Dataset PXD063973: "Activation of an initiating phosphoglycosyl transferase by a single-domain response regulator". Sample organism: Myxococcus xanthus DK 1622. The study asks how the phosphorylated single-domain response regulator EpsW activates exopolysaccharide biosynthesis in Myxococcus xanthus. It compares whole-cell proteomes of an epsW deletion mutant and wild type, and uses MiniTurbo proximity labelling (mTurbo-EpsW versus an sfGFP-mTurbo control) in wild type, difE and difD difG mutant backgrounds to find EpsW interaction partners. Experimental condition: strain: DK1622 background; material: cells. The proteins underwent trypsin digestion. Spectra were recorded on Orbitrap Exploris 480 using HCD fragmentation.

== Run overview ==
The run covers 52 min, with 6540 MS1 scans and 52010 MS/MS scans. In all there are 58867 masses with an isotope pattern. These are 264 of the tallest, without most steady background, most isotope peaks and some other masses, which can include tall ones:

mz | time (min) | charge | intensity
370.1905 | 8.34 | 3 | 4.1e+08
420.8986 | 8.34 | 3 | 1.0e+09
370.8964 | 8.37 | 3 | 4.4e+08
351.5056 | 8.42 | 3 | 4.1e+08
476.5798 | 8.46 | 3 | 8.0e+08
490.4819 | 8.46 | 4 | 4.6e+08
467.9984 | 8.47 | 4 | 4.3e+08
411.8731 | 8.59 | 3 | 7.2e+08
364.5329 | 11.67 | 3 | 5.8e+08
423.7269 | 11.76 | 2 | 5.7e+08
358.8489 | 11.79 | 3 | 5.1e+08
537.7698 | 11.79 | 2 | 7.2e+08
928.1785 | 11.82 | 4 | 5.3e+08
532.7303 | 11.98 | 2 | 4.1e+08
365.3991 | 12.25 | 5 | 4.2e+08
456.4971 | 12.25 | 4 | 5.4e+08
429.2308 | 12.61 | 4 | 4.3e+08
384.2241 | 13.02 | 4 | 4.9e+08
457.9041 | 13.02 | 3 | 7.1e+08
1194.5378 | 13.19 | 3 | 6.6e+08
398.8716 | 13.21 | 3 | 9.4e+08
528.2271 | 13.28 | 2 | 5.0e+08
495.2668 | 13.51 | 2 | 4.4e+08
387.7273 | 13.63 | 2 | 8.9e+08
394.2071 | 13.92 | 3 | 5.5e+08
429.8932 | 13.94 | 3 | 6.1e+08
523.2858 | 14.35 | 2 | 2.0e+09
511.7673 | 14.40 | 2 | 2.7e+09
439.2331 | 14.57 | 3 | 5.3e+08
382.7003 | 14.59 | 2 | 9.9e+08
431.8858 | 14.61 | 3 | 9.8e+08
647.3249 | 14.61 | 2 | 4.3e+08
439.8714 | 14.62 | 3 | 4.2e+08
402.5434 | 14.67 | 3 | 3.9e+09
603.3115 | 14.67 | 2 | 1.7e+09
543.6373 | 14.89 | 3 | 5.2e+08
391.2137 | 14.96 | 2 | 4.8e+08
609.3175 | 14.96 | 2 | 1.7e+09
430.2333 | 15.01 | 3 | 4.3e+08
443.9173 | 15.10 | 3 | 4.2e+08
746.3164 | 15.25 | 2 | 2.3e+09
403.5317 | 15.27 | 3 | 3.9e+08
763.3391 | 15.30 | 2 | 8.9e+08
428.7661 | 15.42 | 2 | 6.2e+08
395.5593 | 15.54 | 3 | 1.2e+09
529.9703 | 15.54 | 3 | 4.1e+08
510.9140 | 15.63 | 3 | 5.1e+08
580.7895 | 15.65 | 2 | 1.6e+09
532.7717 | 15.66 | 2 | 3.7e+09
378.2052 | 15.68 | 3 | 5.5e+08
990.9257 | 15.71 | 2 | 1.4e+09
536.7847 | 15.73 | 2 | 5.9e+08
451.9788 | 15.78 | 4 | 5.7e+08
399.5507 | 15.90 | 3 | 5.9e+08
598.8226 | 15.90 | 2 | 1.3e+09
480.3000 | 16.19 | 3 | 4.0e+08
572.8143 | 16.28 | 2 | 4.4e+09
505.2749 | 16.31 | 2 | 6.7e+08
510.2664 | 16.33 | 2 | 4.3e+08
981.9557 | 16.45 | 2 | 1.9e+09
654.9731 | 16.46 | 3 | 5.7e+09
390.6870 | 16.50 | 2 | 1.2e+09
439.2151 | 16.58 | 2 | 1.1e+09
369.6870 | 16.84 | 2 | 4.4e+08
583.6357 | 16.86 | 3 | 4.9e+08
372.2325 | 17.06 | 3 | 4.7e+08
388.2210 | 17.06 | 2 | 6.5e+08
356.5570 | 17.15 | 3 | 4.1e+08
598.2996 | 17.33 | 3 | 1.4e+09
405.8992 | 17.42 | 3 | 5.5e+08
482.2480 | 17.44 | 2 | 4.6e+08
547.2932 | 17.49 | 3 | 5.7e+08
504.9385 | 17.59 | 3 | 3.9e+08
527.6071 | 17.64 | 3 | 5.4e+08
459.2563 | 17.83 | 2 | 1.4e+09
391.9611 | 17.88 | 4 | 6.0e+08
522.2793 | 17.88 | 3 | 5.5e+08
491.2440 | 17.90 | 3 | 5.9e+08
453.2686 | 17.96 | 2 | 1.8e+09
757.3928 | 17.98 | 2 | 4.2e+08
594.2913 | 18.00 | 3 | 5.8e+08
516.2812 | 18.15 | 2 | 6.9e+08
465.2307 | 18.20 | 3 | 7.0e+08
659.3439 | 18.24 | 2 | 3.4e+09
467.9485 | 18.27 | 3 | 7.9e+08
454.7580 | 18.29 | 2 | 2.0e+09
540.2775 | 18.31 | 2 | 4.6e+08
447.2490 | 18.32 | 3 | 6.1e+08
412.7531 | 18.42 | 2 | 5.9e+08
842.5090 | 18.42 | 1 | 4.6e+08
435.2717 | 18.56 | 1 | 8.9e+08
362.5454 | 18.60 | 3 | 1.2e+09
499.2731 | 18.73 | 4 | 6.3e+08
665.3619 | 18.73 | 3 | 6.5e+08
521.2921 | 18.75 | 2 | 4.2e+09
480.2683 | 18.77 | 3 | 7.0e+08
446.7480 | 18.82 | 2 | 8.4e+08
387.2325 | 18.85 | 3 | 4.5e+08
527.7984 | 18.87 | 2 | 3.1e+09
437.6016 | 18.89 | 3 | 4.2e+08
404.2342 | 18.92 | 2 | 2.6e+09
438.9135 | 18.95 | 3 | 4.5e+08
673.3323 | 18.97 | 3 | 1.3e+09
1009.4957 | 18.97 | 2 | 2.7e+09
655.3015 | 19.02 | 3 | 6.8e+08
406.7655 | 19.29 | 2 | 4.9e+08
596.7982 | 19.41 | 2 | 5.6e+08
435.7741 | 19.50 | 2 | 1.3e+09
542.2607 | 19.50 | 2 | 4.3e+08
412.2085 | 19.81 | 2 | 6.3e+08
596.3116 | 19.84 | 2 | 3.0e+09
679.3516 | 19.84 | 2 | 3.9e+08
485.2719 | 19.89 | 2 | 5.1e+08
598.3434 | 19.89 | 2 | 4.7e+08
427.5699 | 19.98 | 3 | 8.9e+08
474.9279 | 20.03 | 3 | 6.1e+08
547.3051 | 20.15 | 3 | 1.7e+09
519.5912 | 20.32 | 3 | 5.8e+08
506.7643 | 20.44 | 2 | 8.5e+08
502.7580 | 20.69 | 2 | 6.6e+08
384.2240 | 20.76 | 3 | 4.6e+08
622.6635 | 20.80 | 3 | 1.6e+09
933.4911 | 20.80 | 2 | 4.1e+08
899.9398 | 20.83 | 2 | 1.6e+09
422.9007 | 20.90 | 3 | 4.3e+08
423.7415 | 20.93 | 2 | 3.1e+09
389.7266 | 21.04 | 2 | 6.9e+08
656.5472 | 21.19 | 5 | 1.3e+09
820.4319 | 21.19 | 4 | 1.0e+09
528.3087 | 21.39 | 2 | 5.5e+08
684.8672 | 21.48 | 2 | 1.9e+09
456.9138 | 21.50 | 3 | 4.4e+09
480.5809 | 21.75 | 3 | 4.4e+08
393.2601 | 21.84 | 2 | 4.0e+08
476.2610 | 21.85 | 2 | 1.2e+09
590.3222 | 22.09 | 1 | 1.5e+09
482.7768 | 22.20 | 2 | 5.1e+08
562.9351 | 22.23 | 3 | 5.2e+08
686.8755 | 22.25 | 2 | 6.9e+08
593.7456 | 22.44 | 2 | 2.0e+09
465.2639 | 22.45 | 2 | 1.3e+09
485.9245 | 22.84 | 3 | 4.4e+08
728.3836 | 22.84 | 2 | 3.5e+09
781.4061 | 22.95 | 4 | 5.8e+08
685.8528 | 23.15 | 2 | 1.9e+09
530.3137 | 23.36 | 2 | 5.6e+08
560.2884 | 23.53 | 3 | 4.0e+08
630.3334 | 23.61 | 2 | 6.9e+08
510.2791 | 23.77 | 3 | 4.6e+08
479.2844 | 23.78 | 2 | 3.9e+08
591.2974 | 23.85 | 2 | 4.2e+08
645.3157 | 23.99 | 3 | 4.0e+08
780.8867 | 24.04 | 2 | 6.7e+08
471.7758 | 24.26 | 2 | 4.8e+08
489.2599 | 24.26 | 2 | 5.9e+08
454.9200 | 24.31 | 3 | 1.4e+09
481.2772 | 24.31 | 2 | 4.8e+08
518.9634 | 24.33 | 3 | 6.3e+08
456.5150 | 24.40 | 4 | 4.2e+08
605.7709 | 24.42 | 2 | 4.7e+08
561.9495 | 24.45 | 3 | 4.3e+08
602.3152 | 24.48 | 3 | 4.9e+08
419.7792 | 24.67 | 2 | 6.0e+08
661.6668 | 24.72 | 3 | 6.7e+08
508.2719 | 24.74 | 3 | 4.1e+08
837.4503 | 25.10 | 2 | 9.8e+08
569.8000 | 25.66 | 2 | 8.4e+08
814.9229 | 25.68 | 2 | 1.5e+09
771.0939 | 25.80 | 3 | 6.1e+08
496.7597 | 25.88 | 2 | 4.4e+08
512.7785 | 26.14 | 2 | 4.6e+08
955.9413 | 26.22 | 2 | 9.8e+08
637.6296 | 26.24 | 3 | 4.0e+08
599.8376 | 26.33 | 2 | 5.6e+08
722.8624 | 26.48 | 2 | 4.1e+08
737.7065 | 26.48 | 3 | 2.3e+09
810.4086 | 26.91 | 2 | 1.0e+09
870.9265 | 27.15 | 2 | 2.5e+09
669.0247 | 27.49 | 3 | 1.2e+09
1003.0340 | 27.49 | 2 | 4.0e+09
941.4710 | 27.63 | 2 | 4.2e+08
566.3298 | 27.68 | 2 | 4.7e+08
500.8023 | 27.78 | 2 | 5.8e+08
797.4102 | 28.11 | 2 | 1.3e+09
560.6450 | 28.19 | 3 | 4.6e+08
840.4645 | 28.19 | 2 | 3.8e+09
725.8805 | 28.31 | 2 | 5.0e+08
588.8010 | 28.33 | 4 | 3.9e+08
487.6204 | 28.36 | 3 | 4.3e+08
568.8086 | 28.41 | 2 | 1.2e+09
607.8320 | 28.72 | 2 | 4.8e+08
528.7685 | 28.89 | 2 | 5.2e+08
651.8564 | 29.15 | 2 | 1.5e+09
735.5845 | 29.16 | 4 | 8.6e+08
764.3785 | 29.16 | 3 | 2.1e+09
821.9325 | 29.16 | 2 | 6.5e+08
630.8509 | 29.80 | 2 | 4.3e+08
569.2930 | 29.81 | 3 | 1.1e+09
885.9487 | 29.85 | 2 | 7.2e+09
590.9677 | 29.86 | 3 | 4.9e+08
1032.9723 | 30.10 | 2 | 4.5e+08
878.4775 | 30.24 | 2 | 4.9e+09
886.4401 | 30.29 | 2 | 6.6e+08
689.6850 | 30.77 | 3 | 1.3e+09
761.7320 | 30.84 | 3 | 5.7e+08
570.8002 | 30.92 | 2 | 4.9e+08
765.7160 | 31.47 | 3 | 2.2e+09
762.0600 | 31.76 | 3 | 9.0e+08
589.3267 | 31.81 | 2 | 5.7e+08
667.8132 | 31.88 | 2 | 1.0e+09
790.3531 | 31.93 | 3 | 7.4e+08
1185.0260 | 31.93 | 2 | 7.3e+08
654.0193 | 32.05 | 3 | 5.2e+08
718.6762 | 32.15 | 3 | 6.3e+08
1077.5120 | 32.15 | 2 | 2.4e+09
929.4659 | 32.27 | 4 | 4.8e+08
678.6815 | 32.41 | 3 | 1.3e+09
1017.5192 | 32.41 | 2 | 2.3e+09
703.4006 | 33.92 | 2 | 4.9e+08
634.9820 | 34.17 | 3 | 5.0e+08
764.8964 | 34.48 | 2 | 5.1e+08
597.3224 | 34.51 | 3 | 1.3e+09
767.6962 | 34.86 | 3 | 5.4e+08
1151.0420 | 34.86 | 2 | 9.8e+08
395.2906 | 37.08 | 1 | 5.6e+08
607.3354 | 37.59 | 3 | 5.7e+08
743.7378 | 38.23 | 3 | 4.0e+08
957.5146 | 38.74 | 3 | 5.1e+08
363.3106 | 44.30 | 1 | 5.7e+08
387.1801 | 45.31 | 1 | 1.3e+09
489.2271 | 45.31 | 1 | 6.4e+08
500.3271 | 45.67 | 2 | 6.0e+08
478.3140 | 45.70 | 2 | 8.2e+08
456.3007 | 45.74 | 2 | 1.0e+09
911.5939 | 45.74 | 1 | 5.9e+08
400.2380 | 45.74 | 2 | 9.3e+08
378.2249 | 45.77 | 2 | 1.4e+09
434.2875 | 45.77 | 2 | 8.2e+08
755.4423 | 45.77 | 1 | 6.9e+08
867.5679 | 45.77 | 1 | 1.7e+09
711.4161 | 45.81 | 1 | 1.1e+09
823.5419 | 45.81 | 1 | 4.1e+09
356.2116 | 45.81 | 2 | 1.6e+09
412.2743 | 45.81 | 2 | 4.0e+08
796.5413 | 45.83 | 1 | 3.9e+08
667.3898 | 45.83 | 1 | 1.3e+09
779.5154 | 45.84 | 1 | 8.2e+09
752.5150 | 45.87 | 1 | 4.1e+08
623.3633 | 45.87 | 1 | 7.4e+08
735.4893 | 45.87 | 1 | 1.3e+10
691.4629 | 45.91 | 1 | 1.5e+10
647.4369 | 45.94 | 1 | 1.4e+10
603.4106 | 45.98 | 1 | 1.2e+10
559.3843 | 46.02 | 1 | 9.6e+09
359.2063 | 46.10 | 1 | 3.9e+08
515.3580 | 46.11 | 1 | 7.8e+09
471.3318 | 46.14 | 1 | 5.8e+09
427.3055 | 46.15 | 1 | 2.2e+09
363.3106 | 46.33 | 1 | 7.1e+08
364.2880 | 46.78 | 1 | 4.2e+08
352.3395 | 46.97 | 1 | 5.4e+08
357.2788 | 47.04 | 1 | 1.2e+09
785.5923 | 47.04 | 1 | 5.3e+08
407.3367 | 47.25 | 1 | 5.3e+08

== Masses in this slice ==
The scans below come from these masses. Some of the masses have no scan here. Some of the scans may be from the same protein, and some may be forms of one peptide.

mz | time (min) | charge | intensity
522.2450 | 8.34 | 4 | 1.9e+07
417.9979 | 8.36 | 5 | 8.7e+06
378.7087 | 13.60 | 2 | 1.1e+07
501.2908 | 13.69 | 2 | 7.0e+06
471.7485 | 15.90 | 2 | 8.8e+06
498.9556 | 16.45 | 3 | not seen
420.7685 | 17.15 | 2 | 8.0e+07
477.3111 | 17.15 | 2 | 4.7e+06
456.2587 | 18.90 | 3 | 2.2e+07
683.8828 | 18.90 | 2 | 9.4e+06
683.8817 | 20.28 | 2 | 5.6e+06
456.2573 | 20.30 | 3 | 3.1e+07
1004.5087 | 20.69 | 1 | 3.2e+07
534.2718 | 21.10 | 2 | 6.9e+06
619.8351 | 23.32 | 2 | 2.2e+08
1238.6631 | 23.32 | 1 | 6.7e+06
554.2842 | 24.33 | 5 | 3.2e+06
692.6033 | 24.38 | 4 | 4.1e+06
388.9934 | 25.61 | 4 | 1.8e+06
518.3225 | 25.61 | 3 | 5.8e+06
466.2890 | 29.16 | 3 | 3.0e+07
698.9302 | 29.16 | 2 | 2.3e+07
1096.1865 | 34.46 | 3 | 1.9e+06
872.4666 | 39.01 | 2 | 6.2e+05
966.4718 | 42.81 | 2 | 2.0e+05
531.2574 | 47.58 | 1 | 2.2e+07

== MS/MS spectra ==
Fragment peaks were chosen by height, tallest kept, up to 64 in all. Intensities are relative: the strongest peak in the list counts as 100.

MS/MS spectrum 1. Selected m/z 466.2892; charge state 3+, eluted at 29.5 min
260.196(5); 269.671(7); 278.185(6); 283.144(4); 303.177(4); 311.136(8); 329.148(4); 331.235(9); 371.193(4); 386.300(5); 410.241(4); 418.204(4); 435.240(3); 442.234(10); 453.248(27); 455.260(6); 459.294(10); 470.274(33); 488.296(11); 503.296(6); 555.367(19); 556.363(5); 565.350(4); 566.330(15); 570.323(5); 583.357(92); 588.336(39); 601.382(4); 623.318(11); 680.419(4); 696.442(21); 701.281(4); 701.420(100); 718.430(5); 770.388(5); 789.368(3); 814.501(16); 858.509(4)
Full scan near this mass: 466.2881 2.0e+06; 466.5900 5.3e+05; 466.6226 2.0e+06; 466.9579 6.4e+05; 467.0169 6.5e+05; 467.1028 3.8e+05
Peptide: KGLGNILLEQALK (confidence 0.99)
Protein: Acetyltransferase, GNAT family (MXAN_6704, Q1CXQ2)
Fragment annotation: 260.196 y2 | 311.136 internal-EQA-18 | 329.148 internal-EQA | 331.235 y3 | 371.193 internal-LEQ | 442.234 internal-LEQA | 453.248 b5-17 | 459.294 y4 | 470.274 b5 | 565.350 b6-18 | 566.330 b6-17 | 570.323 y5-18 | 583.357 b6 | 588.336 y5 | 696.442 b7 | 701.420 y6 | 814.501 y7

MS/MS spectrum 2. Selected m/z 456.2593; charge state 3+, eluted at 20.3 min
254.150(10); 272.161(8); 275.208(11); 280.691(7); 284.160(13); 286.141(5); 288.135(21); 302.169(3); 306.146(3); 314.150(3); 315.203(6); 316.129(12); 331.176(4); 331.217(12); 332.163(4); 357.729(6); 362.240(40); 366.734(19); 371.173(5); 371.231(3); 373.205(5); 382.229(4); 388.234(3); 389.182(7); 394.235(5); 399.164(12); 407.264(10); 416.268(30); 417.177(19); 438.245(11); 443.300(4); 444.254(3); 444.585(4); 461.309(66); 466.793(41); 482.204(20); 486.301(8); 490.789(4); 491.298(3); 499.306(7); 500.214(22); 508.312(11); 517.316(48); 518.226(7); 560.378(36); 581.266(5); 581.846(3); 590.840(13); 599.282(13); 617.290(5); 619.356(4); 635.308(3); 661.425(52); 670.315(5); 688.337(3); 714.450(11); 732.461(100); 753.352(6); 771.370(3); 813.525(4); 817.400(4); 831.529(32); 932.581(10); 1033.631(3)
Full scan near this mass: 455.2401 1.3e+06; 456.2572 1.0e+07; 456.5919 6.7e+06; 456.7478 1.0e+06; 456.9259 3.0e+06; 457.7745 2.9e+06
Peptide: EGFTTVATVVSKK (confidence 0.99)
Protein: Acetyltransferase, GNAT family (MXAN_6704, Q1CXQ2)
Fragment annotation: 254.150 internal-TVA-18 | 272.161 internal-TVA | 275.208 y2 | 280.691 y5(2+) | 284.160 internal-TTV-18 | 302.169 internal-TTV | 306.146 a3 | 315.203 internal-VSK | 316.129 b3-18 | 331.217 y6(2+) | 357.729 y7-18(2+) | 362.240 y3 | 366.734 y7(2+) | 371.231 internal-VATV | 394.235 y11(3+) | 407.264 y8-18(2+) | 416.268 y8(2+) | 417.177 b4-18 | 443.300 y4-18 | 461.309 y4 | 466.793 y9(2+) | 508.312 y10-18(2+) | 517.316 y10(2+) | 518.226 b5-18 | 560.378 y5 | 581.846 y11-18(2+) | 617.290 b6-18 | 619.356 y12(2+) | 635.308 b6 | 661.425 y6 | 688.337 b7-18 | 714.450 y7-18 | 732.461 y7 | 813.525 y8-18 | 831.529 y8 | 932.581 y9 | 1033.631 y10

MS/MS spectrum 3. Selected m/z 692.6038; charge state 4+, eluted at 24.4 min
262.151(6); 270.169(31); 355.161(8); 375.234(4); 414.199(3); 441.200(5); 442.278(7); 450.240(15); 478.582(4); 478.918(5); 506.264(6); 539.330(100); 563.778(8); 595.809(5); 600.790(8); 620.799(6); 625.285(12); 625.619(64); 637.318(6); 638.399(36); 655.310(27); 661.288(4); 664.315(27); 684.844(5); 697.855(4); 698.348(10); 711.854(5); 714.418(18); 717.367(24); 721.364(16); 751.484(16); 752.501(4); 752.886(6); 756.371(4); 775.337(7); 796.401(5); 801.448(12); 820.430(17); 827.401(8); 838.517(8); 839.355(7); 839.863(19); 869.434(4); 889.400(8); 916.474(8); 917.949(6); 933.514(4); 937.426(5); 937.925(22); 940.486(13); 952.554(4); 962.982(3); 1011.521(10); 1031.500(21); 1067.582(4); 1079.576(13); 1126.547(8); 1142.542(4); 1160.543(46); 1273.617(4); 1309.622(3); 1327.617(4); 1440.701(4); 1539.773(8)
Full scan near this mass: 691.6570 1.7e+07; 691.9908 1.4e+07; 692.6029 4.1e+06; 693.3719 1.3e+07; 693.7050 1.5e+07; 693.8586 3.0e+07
Peptide: LHLGDGQVIDQSAPEQPLSYLHGHR (confidence 0.90)
Protein: Peptidyl-prolyl cis-trans isomerase (slyD, Q1D9P9)
Fragment annotation: 478.582 y12(3+) | 478.918 y12(3+) isotope | 506.264 y4 | 595.809 y10-17(2+) | 717.367 y12(2+) | 721.364 b7 | 752.886 y13(2+) | 796.401 y14(2+) | 820.430 b8 | 869.434 y7 | 917.949 y16(2+) | 933.514 b9 | 1079.576 y9
Probably mixed in: LQDRQDALADNSLVPPVAR [z=3] - 442.278 y4 | 539.330 y5 | 638.399 y6 | 751.484 y7 | 827.401 b7 | 838.517 y8 | 940.486 b8 | 952.554 y9 | 1011.521 b9 | 1067.582 y10 | 1126.547 b10 | 1327.617 b12 | 1440.701 b13 | 1539.773 b14

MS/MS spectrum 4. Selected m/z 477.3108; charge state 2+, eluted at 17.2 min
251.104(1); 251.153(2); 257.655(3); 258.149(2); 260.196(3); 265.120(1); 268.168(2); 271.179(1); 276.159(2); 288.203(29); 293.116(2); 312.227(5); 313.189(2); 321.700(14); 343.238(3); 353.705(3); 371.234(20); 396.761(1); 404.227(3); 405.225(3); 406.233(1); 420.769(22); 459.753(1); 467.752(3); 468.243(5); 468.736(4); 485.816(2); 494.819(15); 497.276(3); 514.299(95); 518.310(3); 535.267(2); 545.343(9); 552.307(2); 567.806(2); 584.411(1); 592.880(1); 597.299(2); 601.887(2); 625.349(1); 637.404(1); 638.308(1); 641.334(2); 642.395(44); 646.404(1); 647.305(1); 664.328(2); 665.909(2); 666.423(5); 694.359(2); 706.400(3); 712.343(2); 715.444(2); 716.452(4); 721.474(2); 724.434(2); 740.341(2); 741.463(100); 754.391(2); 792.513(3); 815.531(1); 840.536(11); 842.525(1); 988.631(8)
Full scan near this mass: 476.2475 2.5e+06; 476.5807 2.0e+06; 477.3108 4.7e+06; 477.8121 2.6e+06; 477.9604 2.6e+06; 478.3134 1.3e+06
Peptide: IVVKPELR (confidence 0.98)
Protein: Acetyltransferase, GNAT family (MXAN_6704, Q1CXQ2)
Fragment annotation: 257.655 y4(2+) | 271.179 y2-17 | 288.203 y2 | 312.227 b3 | 313.189 y5-17(2+) | 321.700 y5(2+) | 371.234 y6(2+) | 420.769 y7(2+) | 497.276 y4-17 | 514.299 y4 | 642.395 y5 | 666.423 b6 | 724.434 y6-17 | 741.463 y6 | 840.536 y7

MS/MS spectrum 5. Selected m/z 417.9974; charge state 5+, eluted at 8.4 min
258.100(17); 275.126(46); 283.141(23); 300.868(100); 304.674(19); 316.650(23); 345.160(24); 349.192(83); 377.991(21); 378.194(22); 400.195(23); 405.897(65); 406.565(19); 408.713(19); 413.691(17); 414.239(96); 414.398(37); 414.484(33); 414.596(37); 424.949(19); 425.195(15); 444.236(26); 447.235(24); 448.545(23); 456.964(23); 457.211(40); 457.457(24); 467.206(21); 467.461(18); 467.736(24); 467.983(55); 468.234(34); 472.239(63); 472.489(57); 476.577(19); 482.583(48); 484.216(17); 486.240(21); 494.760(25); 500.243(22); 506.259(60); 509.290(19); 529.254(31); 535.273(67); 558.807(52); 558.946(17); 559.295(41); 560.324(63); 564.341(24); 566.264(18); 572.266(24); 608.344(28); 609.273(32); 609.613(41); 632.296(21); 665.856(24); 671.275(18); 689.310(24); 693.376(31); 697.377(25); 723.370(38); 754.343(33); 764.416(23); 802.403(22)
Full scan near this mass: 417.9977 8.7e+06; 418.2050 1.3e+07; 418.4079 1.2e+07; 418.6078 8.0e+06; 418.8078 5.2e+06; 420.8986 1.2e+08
Peptide: AATQEELSHGHVHGPGGHAHG (confidence 0.90)
Protein: Peptidyl-prolyl cis-trans isomerase (slyD, Q1D9P9)
Fragment annotation: 316.650 y7(2+) | 345.160 y8(2+) | 413.691 y9(2+) | 414.398 precursor-18(5+) | 414.596 precursor-17(5+) | 448.545 y14(3+) | 486.240 y15(3+) | 529.254 y16(3+) | 572.266 y17(3+) | 632.296 y7 | 689.310 y8

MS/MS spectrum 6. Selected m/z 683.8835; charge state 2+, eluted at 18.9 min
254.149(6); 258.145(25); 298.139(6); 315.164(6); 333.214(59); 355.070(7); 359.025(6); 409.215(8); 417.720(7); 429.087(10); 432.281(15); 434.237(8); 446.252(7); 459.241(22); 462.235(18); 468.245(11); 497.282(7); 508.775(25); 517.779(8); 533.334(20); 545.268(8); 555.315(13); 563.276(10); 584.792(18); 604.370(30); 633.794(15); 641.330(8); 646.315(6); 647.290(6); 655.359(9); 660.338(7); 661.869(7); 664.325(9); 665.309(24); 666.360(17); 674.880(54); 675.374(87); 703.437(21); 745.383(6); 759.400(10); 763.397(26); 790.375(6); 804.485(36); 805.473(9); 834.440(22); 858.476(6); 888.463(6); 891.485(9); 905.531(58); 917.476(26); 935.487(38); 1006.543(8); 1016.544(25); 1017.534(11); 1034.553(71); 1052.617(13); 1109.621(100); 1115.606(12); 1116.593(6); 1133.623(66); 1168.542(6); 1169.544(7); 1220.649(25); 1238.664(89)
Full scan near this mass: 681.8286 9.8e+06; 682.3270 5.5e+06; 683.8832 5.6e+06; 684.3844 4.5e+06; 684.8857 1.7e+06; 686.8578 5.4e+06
Peptide: KEGFTTVATVVSK (confidence 0.99)
Protein: Acetyltransferase, GNAT family (MXAN_6704, Q1CXQ2)
Fragment annotation: 258.145 b2 | 298.139 b3-17 | 315.164 b3 | 333.214 y3 | 409.215 b8-17(2+) | 417.720 b8(2+) | 432.281 y4 | 434.237 a4 | 459.241 b9-18(2+) | 462.235 b4 | 468.245 b9(2+) | 508.775 b10-18(2+) | 517.779 b10(2+) | 533.334 y5 | 545.268 b5-18 | 555.315 y11(2+) | 563.276 b5 | 604.370 y6 | 646.315 b6-18 | 664.325 b6 | 674.880 precursor-18(2+) | 675.374 precursor-17(2+) | 703.437 y7 | 745.383 b7-18 | 763.397 b7 | 804.485 y8 | 834.440 b8 | 905.531 y9 | 917.476 b9-18 | 935.487 b9 | 1016.544 b10-18 | 1017.534 b10-17 | 1034.553 b10 | 1109.621 y11 | 1115.606 b11-18 | 1116.593 b11-17 | 1133.623 b11 | 1220.649 b12 | 1238.664 y12

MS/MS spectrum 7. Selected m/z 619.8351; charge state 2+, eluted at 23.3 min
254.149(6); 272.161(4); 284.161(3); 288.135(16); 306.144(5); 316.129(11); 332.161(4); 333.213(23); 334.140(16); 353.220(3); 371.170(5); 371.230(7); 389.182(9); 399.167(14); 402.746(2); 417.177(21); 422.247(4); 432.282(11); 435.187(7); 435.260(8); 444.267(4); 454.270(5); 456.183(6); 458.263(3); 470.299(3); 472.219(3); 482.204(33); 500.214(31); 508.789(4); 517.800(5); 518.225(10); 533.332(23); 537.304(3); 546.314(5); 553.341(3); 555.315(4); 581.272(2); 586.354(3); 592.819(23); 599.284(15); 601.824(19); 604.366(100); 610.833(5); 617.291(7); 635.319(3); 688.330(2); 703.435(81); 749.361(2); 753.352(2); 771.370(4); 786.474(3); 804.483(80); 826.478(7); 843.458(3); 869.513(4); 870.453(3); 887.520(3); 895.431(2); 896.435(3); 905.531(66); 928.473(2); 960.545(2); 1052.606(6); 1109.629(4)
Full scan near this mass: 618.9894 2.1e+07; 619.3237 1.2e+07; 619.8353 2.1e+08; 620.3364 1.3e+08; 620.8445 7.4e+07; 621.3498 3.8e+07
Against scan 6, this peptide measures about 128.10 Da lighter. Recurring here: that scan's y4, y5, y6, y7, y8, y9, y11 and y11(2+). Moved by the same mass: that scan's b4 to 334.140 (b3 here), b5 to 435.187 (b4 here).
Peptide: EGFTTVATVVSK (confidence 0.99)
Protein: Acetyltransferase, GNAT family (MXAN_6704, Q1CXQ2)
Fragment annotation: 254.149 internal-TVA-18 | 272.161 internal-TVA | 306.144 a3 | 316.129 b3-18 | 333.213 y3 | 334.140 b3 | 371.230 internal-VATV | 402.746 y8(2+) | 417.177 b4-18 | 432.282 y4 | 435.187 b4 | 444.267 y9-18(2+) | 517.800 y10-18(2+) | 518.225 b5-18 | 533.332 y5 | 546.314 y11-18(2+) | 555.315 y11(2+) | 586.354 y6-18 | 604.366 y6 | 610.833 precursor-18(2+) | 617.291 b6-18 | 688.330 b7-18 | 703.435 y7 | 786.474 y8-18 | 804.483 y8 | 887.520 y9-18 | 905.531 y9 | 1052.606 y10 | 1109.629 y11

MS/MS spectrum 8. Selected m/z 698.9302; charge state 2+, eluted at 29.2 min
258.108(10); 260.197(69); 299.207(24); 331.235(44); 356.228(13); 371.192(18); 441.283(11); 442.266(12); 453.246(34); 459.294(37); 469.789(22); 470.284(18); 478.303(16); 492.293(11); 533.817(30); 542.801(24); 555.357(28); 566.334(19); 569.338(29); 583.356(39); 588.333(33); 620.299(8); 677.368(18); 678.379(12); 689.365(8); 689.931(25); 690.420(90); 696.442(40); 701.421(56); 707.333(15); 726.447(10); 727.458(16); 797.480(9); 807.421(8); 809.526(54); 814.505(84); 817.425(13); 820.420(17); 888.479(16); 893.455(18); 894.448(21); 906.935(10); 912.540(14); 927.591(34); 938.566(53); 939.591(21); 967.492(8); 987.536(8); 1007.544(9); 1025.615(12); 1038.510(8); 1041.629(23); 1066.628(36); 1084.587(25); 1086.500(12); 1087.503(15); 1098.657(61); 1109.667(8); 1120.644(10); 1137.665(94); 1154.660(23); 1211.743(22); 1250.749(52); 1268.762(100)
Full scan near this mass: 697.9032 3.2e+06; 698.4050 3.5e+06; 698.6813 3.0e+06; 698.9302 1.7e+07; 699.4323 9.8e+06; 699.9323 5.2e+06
The same neutral mass as scan 1, at another charge and at about the same time. Recurring here: that scan's b6, b7, y2, y3, y4, y5, y6 and y7.
Peptide: KGLGNILLEQALK (confidence 0.99)
Protein: Acetyltransferase, GNAT family (MXAN_6704, Q1CXQ2)
Fragment annotation: 258.108 internal-EQ | 260.197 y2 | 299.207 b3 | 331.235 y3 | 356.228 b4 | 371.192 internal-LEQ | 441.283 y4-18 | 442.266 y4-17 | 453.246 b5-17 | 459.294 y4 | 469.789 b9(2+) | 533.817 b10(2+) | 566.334 b6-17 | 569.338 b11(2+) | 583.356 b6 | 588.333 y5 | 689.931 precursor-18(2+) | 690.420 precursor-17(2+) | 696.442 b7 | 701.421 y6 | 797.480 y7-17 | 809.526 b8 | 814.505 y7 | 927.591 y8 | 938.566 b9 | 1041.629 y9 | 1066.628 b10 | 1098.657 y10 | 1109.667 a11 | 1120.644 b11-17 | 1137.665 b11 | 1211.743 y11 | 1250.749 b12 | 1268.762 y12

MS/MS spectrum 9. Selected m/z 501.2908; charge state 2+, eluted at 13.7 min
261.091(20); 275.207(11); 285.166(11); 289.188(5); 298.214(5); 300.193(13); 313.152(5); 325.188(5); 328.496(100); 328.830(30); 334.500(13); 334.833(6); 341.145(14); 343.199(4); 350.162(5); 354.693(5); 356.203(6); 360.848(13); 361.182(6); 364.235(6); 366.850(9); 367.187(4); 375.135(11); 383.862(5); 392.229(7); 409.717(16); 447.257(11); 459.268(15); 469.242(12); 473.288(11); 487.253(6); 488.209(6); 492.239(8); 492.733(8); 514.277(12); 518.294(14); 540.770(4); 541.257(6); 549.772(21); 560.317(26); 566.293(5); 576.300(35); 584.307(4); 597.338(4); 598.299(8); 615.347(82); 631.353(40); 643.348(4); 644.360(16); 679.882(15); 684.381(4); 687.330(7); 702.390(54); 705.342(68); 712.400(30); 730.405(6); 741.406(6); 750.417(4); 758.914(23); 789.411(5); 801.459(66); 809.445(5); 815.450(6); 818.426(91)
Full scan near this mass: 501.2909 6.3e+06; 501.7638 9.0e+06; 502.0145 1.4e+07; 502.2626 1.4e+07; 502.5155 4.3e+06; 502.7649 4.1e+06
Peptide: unidentified

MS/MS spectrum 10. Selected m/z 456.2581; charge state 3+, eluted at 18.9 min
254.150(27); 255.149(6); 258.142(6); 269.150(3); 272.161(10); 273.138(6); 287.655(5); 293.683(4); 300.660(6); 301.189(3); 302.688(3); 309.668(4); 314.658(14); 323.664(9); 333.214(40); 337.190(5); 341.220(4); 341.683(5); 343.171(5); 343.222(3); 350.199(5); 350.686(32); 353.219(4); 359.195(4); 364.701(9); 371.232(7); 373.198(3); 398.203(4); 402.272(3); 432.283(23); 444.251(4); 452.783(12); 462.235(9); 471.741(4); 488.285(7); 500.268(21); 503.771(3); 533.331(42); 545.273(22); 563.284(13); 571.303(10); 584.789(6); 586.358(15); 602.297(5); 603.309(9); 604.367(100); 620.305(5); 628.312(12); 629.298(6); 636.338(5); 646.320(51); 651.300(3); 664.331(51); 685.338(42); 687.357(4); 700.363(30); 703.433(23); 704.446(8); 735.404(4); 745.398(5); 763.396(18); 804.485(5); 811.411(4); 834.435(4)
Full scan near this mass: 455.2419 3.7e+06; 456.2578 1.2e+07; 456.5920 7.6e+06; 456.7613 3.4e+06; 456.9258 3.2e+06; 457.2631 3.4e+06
The same neutral mass as scan 6, in a different charge state and at about the same time. Shared peaks include that scan's b7, b8, y3, y4, y5, y6, y7 and y8.
Peptide: KEGFTTVATVVSK (confidence 0.99)
Protein: Acetyltransferase, GNAT family (MXAN_6704, Q1CXQ2)
Fragment annotation: 254.150 internal-TVA-18 | 258.142 b2 | 272.161 internal-TVA | 273.138 b5-18(2+) | 293.683 y6-18(2+) | 302.688 y6(2+) | 323.664 b6-18(2+) | 333.214 y3 | 371.232 internal-VATV | 373.198 b7-18(2+) | 432.283 y4 | 462.235 b4 | 533.331 y5 | 545.273 b5-18 | 563.284 b5 | 586.358 y6-18 | 604.367 y6 | 636.338 a6 | 646.320 b6-18 | 664.331 b6 | 703.433 y7 | 735.404 a7 | 763.396 b7 | 804.485 y8 | 834.435 b8

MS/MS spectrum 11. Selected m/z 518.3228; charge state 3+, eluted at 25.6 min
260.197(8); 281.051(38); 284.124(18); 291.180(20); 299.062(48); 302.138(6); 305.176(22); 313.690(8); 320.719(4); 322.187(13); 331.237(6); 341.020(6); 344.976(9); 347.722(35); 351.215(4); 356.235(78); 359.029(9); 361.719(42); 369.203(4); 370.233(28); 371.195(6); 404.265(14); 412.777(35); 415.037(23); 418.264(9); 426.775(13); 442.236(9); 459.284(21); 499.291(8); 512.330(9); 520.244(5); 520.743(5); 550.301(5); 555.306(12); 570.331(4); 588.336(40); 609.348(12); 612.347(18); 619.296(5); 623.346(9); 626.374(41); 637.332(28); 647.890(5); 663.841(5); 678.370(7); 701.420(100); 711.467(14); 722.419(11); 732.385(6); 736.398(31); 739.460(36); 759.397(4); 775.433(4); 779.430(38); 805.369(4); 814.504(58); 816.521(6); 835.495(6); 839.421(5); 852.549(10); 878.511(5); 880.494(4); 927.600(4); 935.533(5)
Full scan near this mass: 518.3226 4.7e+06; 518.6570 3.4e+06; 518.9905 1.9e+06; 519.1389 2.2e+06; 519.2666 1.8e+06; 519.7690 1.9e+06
Against scan 8, this peptide measures about 156.10 Da heavier. The peaks in common include scan 8's y2, y3, y5, y6, y7 and y8. Moved by the same mass: scan 8's b4 to 512.330 (b5 here), b6 to 739.460 (b7 here), b7 to 852.549 (b8 here).
Peptide: RKGLGNILLEQALK (confidence 0.99)
Protein: Acetyltransferase, GNAT family (MXAN_6704, Q1CXQ2)
Fragment annotation: 260.197 y2 | 305.176 b6-17(2+) | 313.690 b6(2+) | 331.237 y3 | 351.215 y6(2+) | 361.719 b7-17(2+) | 370.233 b7(2+) | 371.195 internal-LEQ | 418.264 b8-17(2+) | 426.775 b8(2+) | 512.330 b5 | 570.331 y5-18 | 588.336 y5 | 609.348 b6-17 | 626.374 b6 | 701.420 y6 | 711.467 a7 | 739.460 b7 | 814.504 y7 | 852.549 b8 | 927.600 y8
Probably mixed in: DSVVSIDFR [z=2] - 302.138 b3 | 322.187 y2 | 550.301 y4 | 637.332 y5 | 736.398 y6

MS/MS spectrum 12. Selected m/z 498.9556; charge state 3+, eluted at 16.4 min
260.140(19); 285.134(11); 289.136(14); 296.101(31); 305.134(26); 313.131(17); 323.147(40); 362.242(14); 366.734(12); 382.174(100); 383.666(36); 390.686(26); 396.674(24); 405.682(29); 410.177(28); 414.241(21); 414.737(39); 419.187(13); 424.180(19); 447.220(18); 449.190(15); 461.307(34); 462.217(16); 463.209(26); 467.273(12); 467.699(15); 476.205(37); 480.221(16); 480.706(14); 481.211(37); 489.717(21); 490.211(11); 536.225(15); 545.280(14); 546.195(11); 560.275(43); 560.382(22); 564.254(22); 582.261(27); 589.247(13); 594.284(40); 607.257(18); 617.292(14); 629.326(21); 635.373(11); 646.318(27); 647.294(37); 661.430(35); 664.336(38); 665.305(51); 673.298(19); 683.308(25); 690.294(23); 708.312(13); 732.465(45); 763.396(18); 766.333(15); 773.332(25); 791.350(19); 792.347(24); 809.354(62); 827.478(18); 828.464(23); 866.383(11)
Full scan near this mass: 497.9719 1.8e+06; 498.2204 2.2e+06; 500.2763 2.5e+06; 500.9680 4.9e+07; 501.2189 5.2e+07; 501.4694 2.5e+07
Against scan 2, the neutral mass is about 128.09 Da heavier. Recurring here: scan 2's y3, y4, y5, y6, y7 and y7(2+). Moved by the same mass: scan 2's b6 to 763.396 (b7 here).
Peptide: KEGFTTVATVVSKK (confidence 0.90)
Protein: Acetyltransferase, GNAT family (MXAN_6704, Q1CXQ2)
Fragment annotation: 362.242 y3 | 366.734 y7(2+) | 461.307 y4 | 545.280 b5-18 | 560.382 y5 | 646.318 b6-18 | 647.294 b6-17 | 661.430 y6 | 664.336 b6 | 732.465 y7 | 763.396 b7

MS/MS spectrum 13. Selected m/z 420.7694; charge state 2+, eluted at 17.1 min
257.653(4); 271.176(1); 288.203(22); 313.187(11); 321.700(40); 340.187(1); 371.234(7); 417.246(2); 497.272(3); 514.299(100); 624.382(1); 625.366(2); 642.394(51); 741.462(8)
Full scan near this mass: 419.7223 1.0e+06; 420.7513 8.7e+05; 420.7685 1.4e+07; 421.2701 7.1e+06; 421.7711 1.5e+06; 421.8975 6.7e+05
Relative to scan 4, this peptide measures about 113.08 Da lighter. The two peak together, so the shorter may have broken off the longer in the ion source. Recurring here: scan 4's y2, y4, y4(2+), y5, y5(2+), y6 and y6(2+).
Peptide: VVKPELR (confidence 0.99)
Protein: Acetyltransferase, GNAT family (MXAN_6704, Q1CXQ2)
Fragment annotation: 257.653 y4(2+) | 271.176 y2-17 | 288.203 y2 | 313.187 y5-17(2+) | 321.700 y5(2+) | 340.187 internal-PEL | 371.234 y6(2+) | 417.246 y3 | 497.272 y4-17 | 514.299 y4 | 624.382 y5-18 | 625.366 y5-17 | 642.394 y5 | 741.462 y6

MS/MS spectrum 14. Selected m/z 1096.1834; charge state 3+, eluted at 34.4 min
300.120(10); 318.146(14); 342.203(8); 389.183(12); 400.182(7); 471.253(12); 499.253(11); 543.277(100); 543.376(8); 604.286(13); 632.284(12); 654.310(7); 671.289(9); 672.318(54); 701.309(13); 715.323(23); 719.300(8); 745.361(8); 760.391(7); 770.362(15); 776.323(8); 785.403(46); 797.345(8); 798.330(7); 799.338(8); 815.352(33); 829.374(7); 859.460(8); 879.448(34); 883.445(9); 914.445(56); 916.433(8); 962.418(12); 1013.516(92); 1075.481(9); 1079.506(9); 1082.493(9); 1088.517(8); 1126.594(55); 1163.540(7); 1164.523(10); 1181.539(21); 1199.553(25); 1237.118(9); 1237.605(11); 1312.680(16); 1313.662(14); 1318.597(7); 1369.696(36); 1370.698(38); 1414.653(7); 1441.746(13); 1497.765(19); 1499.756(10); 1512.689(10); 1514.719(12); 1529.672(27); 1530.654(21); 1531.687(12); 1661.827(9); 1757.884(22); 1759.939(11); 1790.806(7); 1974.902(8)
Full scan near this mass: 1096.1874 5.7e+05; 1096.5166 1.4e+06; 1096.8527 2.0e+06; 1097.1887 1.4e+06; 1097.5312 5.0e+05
Peptide: VNDGLSDNPSTVNTDPYGAGWIVEIEPSDPK (confidence 0.99)
Protein: Glycine cleavage system H protein (gcvH, Q1D7X3)
Fragment annotation: 300.120 internal-PSD | 318.146 internal-PYG | 342.203 internal-IVE | 389.183 internal-PYGA | 400.182 internal-NDGL | 471.253 a5 | 499.253 b5 | 543.277 y5 | 632.284 internal-PYGAGW | 654.310 y6-18 | 672.318 y6 | 701.309 b7 | 785.403 y7 | 797.345 b8-18 | 798.330 b8-17 | 815.352 b8 | 879.448 y16(2+) | 914.445 y8 | 1013.516 y9 | 1126.594 y10 | 1181.539 b12-18 | 1199.553 b12 | 1312.680 y11 | 1369.696 y12 | 1370.698 y12 isotope | 1414.653 b14 | 1497.765 y14 | 1529.672 b15 | 1757.884 y16

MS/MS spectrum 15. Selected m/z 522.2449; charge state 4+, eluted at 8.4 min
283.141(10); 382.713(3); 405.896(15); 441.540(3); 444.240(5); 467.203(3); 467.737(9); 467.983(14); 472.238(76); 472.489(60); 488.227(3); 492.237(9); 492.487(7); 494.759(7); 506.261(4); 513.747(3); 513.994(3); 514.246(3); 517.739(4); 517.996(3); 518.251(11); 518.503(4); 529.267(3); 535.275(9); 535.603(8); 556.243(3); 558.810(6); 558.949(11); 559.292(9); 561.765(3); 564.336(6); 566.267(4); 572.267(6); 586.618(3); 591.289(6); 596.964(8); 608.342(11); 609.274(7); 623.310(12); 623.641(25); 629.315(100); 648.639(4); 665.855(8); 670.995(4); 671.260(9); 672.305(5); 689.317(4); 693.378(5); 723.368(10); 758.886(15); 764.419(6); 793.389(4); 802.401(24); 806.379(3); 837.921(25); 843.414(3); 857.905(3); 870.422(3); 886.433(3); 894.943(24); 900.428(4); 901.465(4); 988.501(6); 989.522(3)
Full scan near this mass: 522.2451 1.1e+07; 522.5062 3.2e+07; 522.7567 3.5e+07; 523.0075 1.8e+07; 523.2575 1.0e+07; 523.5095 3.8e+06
Peptide: AATQEELSHGHVHGPGGHAHG (confidence 0.60)
Protein: Peptidyl-prolyl cis-trans isomerase (slyD, Q1D9P9), if the peptide is right
Fragment annotation: 517.739 precursor-18(4+) | 517.996 precursor-17(4+) | 572.267 y17(3+) | 648.639 y19(3+) | 670.995 b20(3+) | 672.305 y14(2+) | 689.317 y8 | 793.389 y16(2+) | 857.905 y17(2+)

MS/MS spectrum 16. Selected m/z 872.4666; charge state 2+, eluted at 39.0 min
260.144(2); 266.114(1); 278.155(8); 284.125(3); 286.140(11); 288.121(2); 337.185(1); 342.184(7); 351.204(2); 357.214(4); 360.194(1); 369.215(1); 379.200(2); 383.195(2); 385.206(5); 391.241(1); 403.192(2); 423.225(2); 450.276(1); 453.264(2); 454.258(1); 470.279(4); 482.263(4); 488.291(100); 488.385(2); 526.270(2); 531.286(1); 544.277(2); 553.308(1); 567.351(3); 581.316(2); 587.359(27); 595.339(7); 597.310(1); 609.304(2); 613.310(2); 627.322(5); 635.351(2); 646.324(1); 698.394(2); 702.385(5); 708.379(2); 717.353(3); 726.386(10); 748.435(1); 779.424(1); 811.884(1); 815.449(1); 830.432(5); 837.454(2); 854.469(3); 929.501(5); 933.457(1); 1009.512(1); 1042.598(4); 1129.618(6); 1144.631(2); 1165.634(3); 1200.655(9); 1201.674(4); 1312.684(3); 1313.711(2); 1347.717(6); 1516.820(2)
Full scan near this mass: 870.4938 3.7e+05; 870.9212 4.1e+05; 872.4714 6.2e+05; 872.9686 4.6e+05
Peptide: EGPLFASLVLADEINR (confidence 0.99)
Protein: ATPase, AAA family (MXAN_6477, Q1CYC4)
Fragment annotation: 266.114 b3-18 | 284.125 b3 | 379.200 b4-18 | 526.270 b5-18 | 531.286 y4 | 544.277 b5 | 597.310 b6-18 | 646.324 y5 | 717.353 y6 | 779.424 y14(2+) | 830.432 y7 | 929.501 y8 | 1042.598 y9 | 1129.618 y10 | 1200.655 y11 | 1347.717 y12

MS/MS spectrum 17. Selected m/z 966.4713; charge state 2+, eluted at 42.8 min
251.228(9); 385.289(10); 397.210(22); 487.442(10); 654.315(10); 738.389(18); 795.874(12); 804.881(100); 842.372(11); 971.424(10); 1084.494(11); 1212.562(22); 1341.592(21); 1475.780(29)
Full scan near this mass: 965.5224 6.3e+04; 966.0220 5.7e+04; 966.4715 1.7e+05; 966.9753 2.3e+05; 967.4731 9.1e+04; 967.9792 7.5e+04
Peptide: [Gln->pyro-Glu]-QIVPGLEGALEGMSFGESK (confidence 0.90)
Protein: Peptidyl-prolyl cis-trans isomerase (slyD, Q1D9P9)
Fragment annotation: 397.210 internal-PGLE | 654.315 y6 | 795.874 y16-18(2+) | 804.881 y16(2+) | 842.372 y8 | 971.424 y9 | 1084.494 y10 | 1212.562 y12 | 1341.592 y13

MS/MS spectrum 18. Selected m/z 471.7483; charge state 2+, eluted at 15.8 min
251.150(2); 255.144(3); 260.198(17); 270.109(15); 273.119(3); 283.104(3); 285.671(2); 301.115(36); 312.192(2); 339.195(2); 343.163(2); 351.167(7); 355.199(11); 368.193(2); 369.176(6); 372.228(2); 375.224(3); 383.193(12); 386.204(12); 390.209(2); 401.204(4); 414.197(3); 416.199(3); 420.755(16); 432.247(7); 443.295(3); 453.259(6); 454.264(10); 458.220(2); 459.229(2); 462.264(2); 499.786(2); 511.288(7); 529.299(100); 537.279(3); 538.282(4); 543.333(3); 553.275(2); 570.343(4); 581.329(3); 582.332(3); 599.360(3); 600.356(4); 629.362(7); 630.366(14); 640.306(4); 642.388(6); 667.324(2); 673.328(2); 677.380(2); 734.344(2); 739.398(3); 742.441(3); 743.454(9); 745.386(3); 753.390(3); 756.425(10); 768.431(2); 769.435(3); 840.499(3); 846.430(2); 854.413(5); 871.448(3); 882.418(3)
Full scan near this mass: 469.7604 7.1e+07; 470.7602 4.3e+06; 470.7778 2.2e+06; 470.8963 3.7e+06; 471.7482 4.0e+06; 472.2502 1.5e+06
Peptide: ADNIPGDLK (confidence 0.99)
Protein: Glycine cleavage system H protein (gcvH, Q1D7X3)
Fragment annotation: 260.198 y2 | 270.109 internal-PGD | 273.119 a3 | 283.104 b3-18 | 301.115 b3 | 343.163 internal-DNI | 375.224 y3 | 383.193 internal-IPGD | 386.204 a4 | 414.197 b4 | 432.247 y4 | 511.288 y5-18 | 529.299 y5 | 642.388 y6 | 739.398 y7-17 | 756.425 y7 | 871.448 y8

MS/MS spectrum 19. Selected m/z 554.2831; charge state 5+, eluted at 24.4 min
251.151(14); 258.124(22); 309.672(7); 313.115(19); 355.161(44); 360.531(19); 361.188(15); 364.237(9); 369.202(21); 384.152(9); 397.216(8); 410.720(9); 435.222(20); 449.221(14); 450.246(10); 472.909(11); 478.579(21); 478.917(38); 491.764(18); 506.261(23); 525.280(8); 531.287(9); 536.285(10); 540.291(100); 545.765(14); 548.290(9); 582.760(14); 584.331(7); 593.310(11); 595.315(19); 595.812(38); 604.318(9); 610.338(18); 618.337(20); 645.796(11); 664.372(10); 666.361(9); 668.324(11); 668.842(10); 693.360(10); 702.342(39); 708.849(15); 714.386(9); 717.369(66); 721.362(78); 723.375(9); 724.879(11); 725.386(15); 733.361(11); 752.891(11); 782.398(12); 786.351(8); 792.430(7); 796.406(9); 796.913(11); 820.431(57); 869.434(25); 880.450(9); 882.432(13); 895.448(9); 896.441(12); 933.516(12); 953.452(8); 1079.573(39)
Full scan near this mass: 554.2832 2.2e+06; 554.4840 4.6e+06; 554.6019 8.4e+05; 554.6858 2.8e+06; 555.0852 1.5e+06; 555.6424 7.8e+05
The same neutral mass as scan 3, at another charge and at about the same time. The peaks in common include scan 3's b9, y4, y7, y9, y12(2+), y12(3+), y13(2+) and y14(2+).
Peptide: LHLGDGQVIDQSAPEQPLSYLHGHR (confidence 0.99)
Protein: Peptidyl-prolyl cis-trans isomerase (slyD, Q1D9P9)
Fragment annotation: 251.151 b2 | 355.161 internal-PEQ | 360.531 y9(3+) | 361.188 b7(2+) | 364.237 b3 | 369.202 y3 | 410.720 b8(2+) | 435.222 y7(2+) | 478.579 y12(3+) | 491.764 y8(2+) | 506.261 y4 | 531.287 y9-18(2+) | 536.285 b5 | 540.291 y9(2+) | 593.310 b6 | 595.315 y10-18(2+) | 595.812 y10-17(2+) | 604.318 y10(2+) | 668.842 y11(2+) | 708.849 y12-17(2+) | 717.369 y12(2+) | 721.362 b7 | 752.891 y13(2+) | 782.398 y6 | 796.406 y14(2+) | 796.913 y14(2+) isotope | 820.431 b8 | 869.434 y7 | 933.516 b9 | 1079.573 y9

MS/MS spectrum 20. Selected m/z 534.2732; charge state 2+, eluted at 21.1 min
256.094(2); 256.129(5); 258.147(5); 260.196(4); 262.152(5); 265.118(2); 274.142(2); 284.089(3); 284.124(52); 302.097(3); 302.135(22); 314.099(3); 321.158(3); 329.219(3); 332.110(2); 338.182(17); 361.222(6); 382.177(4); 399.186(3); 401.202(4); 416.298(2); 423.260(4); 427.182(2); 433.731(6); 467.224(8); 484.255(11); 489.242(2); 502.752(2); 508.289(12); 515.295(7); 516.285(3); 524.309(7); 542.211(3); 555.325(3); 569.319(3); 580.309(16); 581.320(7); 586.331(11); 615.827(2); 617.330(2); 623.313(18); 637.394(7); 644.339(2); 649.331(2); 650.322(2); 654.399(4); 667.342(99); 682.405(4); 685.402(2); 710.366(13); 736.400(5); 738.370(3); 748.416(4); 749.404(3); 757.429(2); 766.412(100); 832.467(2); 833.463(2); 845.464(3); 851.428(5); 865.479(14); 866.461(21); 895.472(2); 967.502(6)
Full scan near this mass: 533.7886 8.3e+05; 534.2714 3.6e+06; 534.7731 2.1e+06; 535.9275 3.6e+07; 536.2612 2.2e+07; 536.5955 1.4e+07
Peptide: DSVVSLEYR (confidence 0.99)
Protein: Peptidyl-prolyl cis-trans isomerase (slyD, Q1D9P9)
Fragment annotation: 274.142 a3 | 284.124 b3-18 | 302.135 b3 | 321.158 y2-17 | 338.182 y2 | 401.202 b4 | 467.224 y3 | 580.309 y4 | 649.331 y5-18 | 667.342 y5 | 766.412 y6 | 865.479 y7
Probably mixed in: ESDLDFVSR [z=2] - 262.152 y2 | 332.110 b3 | 361.222 y3 | 508.289 y4 | 623.313 y5 | 736.400 y6 | 851.428 y7

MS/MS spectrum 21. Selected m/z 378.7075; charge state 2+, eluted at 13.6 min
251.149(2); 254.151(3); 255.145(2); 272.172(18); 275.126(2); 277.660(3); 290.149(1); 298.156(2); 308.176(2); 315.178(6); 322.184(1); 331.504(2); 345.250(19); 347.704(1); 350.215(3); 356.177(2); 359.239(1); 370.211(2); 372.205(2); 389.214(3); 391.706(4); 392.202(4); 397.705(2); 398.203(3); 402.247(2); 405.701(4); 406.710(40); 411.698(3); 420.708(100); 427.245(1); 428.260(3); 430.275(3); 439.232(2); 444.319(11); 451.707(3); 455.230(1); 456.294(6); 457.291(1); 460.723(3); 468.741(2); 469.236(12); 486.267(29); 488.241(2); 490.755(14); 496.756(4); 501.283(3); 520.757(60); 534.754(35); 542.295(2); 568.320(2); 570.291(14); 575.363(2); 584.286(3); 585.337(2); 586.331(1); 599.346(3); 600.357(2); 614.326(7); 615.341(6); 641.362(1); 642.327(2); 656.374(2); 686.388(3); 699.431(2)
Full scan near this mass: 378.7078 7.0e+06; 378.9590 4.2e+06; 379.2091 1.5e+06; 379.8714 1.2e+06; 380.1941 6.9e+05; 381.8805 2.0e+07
Peptide: no peptide assigned

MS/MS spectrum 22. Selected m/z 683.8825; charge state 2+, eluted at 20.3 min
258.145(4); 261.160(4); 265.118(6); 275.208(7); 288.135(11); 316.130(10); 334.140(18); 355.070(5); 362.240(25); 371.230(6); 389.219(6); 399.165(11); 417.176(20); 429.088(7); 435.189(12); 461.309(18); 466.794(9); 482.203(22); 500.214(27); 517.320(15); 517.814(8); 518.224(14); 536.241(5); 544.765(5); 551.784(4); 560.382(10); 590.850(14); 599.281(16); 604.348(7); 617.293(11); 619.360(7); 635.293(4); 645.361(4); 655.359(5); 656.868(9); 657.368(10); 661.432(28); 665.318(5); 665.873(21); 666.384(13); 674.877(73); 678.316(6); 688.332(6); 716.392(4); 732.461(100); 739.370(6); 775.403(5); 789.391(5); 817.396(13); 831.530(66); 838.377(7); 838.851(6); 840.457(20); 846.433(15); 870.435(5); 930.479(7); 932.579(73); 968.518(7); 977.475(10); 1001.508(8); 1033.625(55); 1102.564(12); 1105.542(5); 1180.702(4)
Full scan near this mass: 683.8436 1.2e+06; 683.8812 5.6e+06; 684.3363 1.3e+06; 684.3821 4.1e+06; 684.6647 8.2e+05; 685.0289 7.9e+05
The same neutral mass as scan 2, in a different charge state and at about the same time. Shared peaks include scan 2's y6, y7, y8, y9, y9(2+), y10, y10(2+) and y12(2+).
Peptide: EGFTTVATVVSKK (confidence 0.99)
Protein: Acetyltransferase, GNAT family (MXAN_6704, Q1CXQ2)
Fragment annotation: 275.208 y2 | 316.130 b3-18 | 334.140 b3 | 362.240 y3 | 371.230 internal-VATV | 417.176 b4-18 | 435.189 b4 | 461.309 y4 | 466.794 y9(2+) | 517.320 y10(2+) | 518.224 b5-18 | 536.241 b5 | 560.382 y5 | 590.850 y11(2+) | 617.293 b6-18 | 619.360 y12(2+) | 661.432 y6 | 674.877 precursor-18(2+) | 688.332 b7-18 | 732.461 y7 | 789.391 b8-18 | 831.530 y8 | 932.579 y9 | 1033.625 y10 | 1180.702 y11

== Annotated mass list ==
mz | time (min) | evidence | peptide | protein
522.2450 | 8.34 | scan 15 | AATQEELSHGHVHGPGGHAHG (uncertain) | slyD, if the peptide is right
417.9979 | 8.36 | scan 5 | AATQEELSHGHVHGPGGHAHG | slyD
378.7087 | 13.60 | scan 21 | unknown | -
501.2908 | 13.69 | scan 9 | unknown | -
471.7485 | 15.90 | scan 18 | ADNIPGDLK | gcvH
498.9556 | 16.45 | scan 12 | KEGFTTVATVVSKK | Acetyltransferase, GNAT family (Q1CXQ2)
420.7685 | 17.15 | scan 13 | VVKPELR | Acetyltransferase, GNAT family (Q1CXQ2)
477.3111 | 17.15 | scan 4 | IVVKPELR | Acetyltransferase, GNAT family (Q1CXQ2)
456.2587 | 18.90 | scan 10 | KEGFTTVATVVSK | Acetyltransferase, GNAT family (Q1CXQ2)
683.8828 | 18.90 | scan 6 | KEGFTTVATVVSK | Acetyltransferase, GNAT family (Q1CXQ2)
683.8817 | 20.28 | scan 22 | EGFTTVATVVSKK | Acetyltransferase, GNAT family (Q1CXQ2)
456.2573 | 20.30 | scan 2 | EGFTTVATVVSKK | Acetyltransferase, GNAT family (Q1CXQ2)
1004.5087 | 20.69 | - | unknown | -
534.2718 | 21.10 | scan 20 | DSVVSLEYR | slyD
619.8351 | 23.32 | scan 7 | EGFTTVATVVSK | Acetyltransferase, GNAT family (Q1CXQ2)
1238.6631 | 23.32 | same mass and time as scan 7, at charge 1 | EGFTTVATVVSK | Acetyltransferase, GNAT family (Q1CXQ2)
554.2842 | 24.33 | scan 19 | LHLGDGQVIDQSAPEQPLSYLHGHR | slyD
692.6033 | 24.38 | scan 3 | LHLGDGQVIDQSAPEQPLSYLHGHR | slyD
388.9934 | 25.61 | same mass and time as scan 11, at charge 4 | RKGLGNILLEQALK | Acetyltransferase, GNAT family (Q1CXQ2)
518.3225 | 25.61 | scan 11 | RKGLGNILLEQALK | Acetyltransferase, GNAT family (Q1CXQ2)
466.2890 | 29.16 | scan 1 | KGLGNILLEQALK | Acetyltransferase, GNAT family (Q1CXQ2)
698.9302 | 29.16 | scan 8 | KGLGNILLEQALK | Acetyltransferase, GNAT family (Q1CXQ2)
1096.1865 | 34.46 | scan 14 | VNDGLSDNPSTVNTDPYGAGWIVEIEPSDPK | gcvH
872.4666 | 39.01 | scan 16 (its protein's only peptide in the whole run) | EGPLFASLVLADEINR | ATPase, AAA family (Q1CYC4) (rests on one peptide)
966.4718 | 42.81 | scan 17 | [Gln->pyro-Glu]-QIVPGLEGALEGMSFGESK | slyD
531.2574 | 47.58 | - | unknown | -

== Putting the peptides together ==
- Scans 1, 2, 4, 6, 7, 8, 10, 11, 12, 13 and 22: 8 peptides of Acetyltransferase, GNAT family (MXAN_6704, Q1CXQ2). These scans cover residues 105-126 and 153-166 of its 178 residues.
- Scans 3, 5, 17, 19 and 20: 4 peptides of Peptidyl-prolyl cis-trans isomerase (slyD, Q1D9P9). These scans cover residues 6-58 and 141-161 of its 161 residues. Scan 15 may belong here too.
- Scans 14 and 18: 2 peptides of Glycine cleavage system H protein (gcvH, Q1D7X3). These scans cover residues 2-10 and 81-111 of its 129 residues.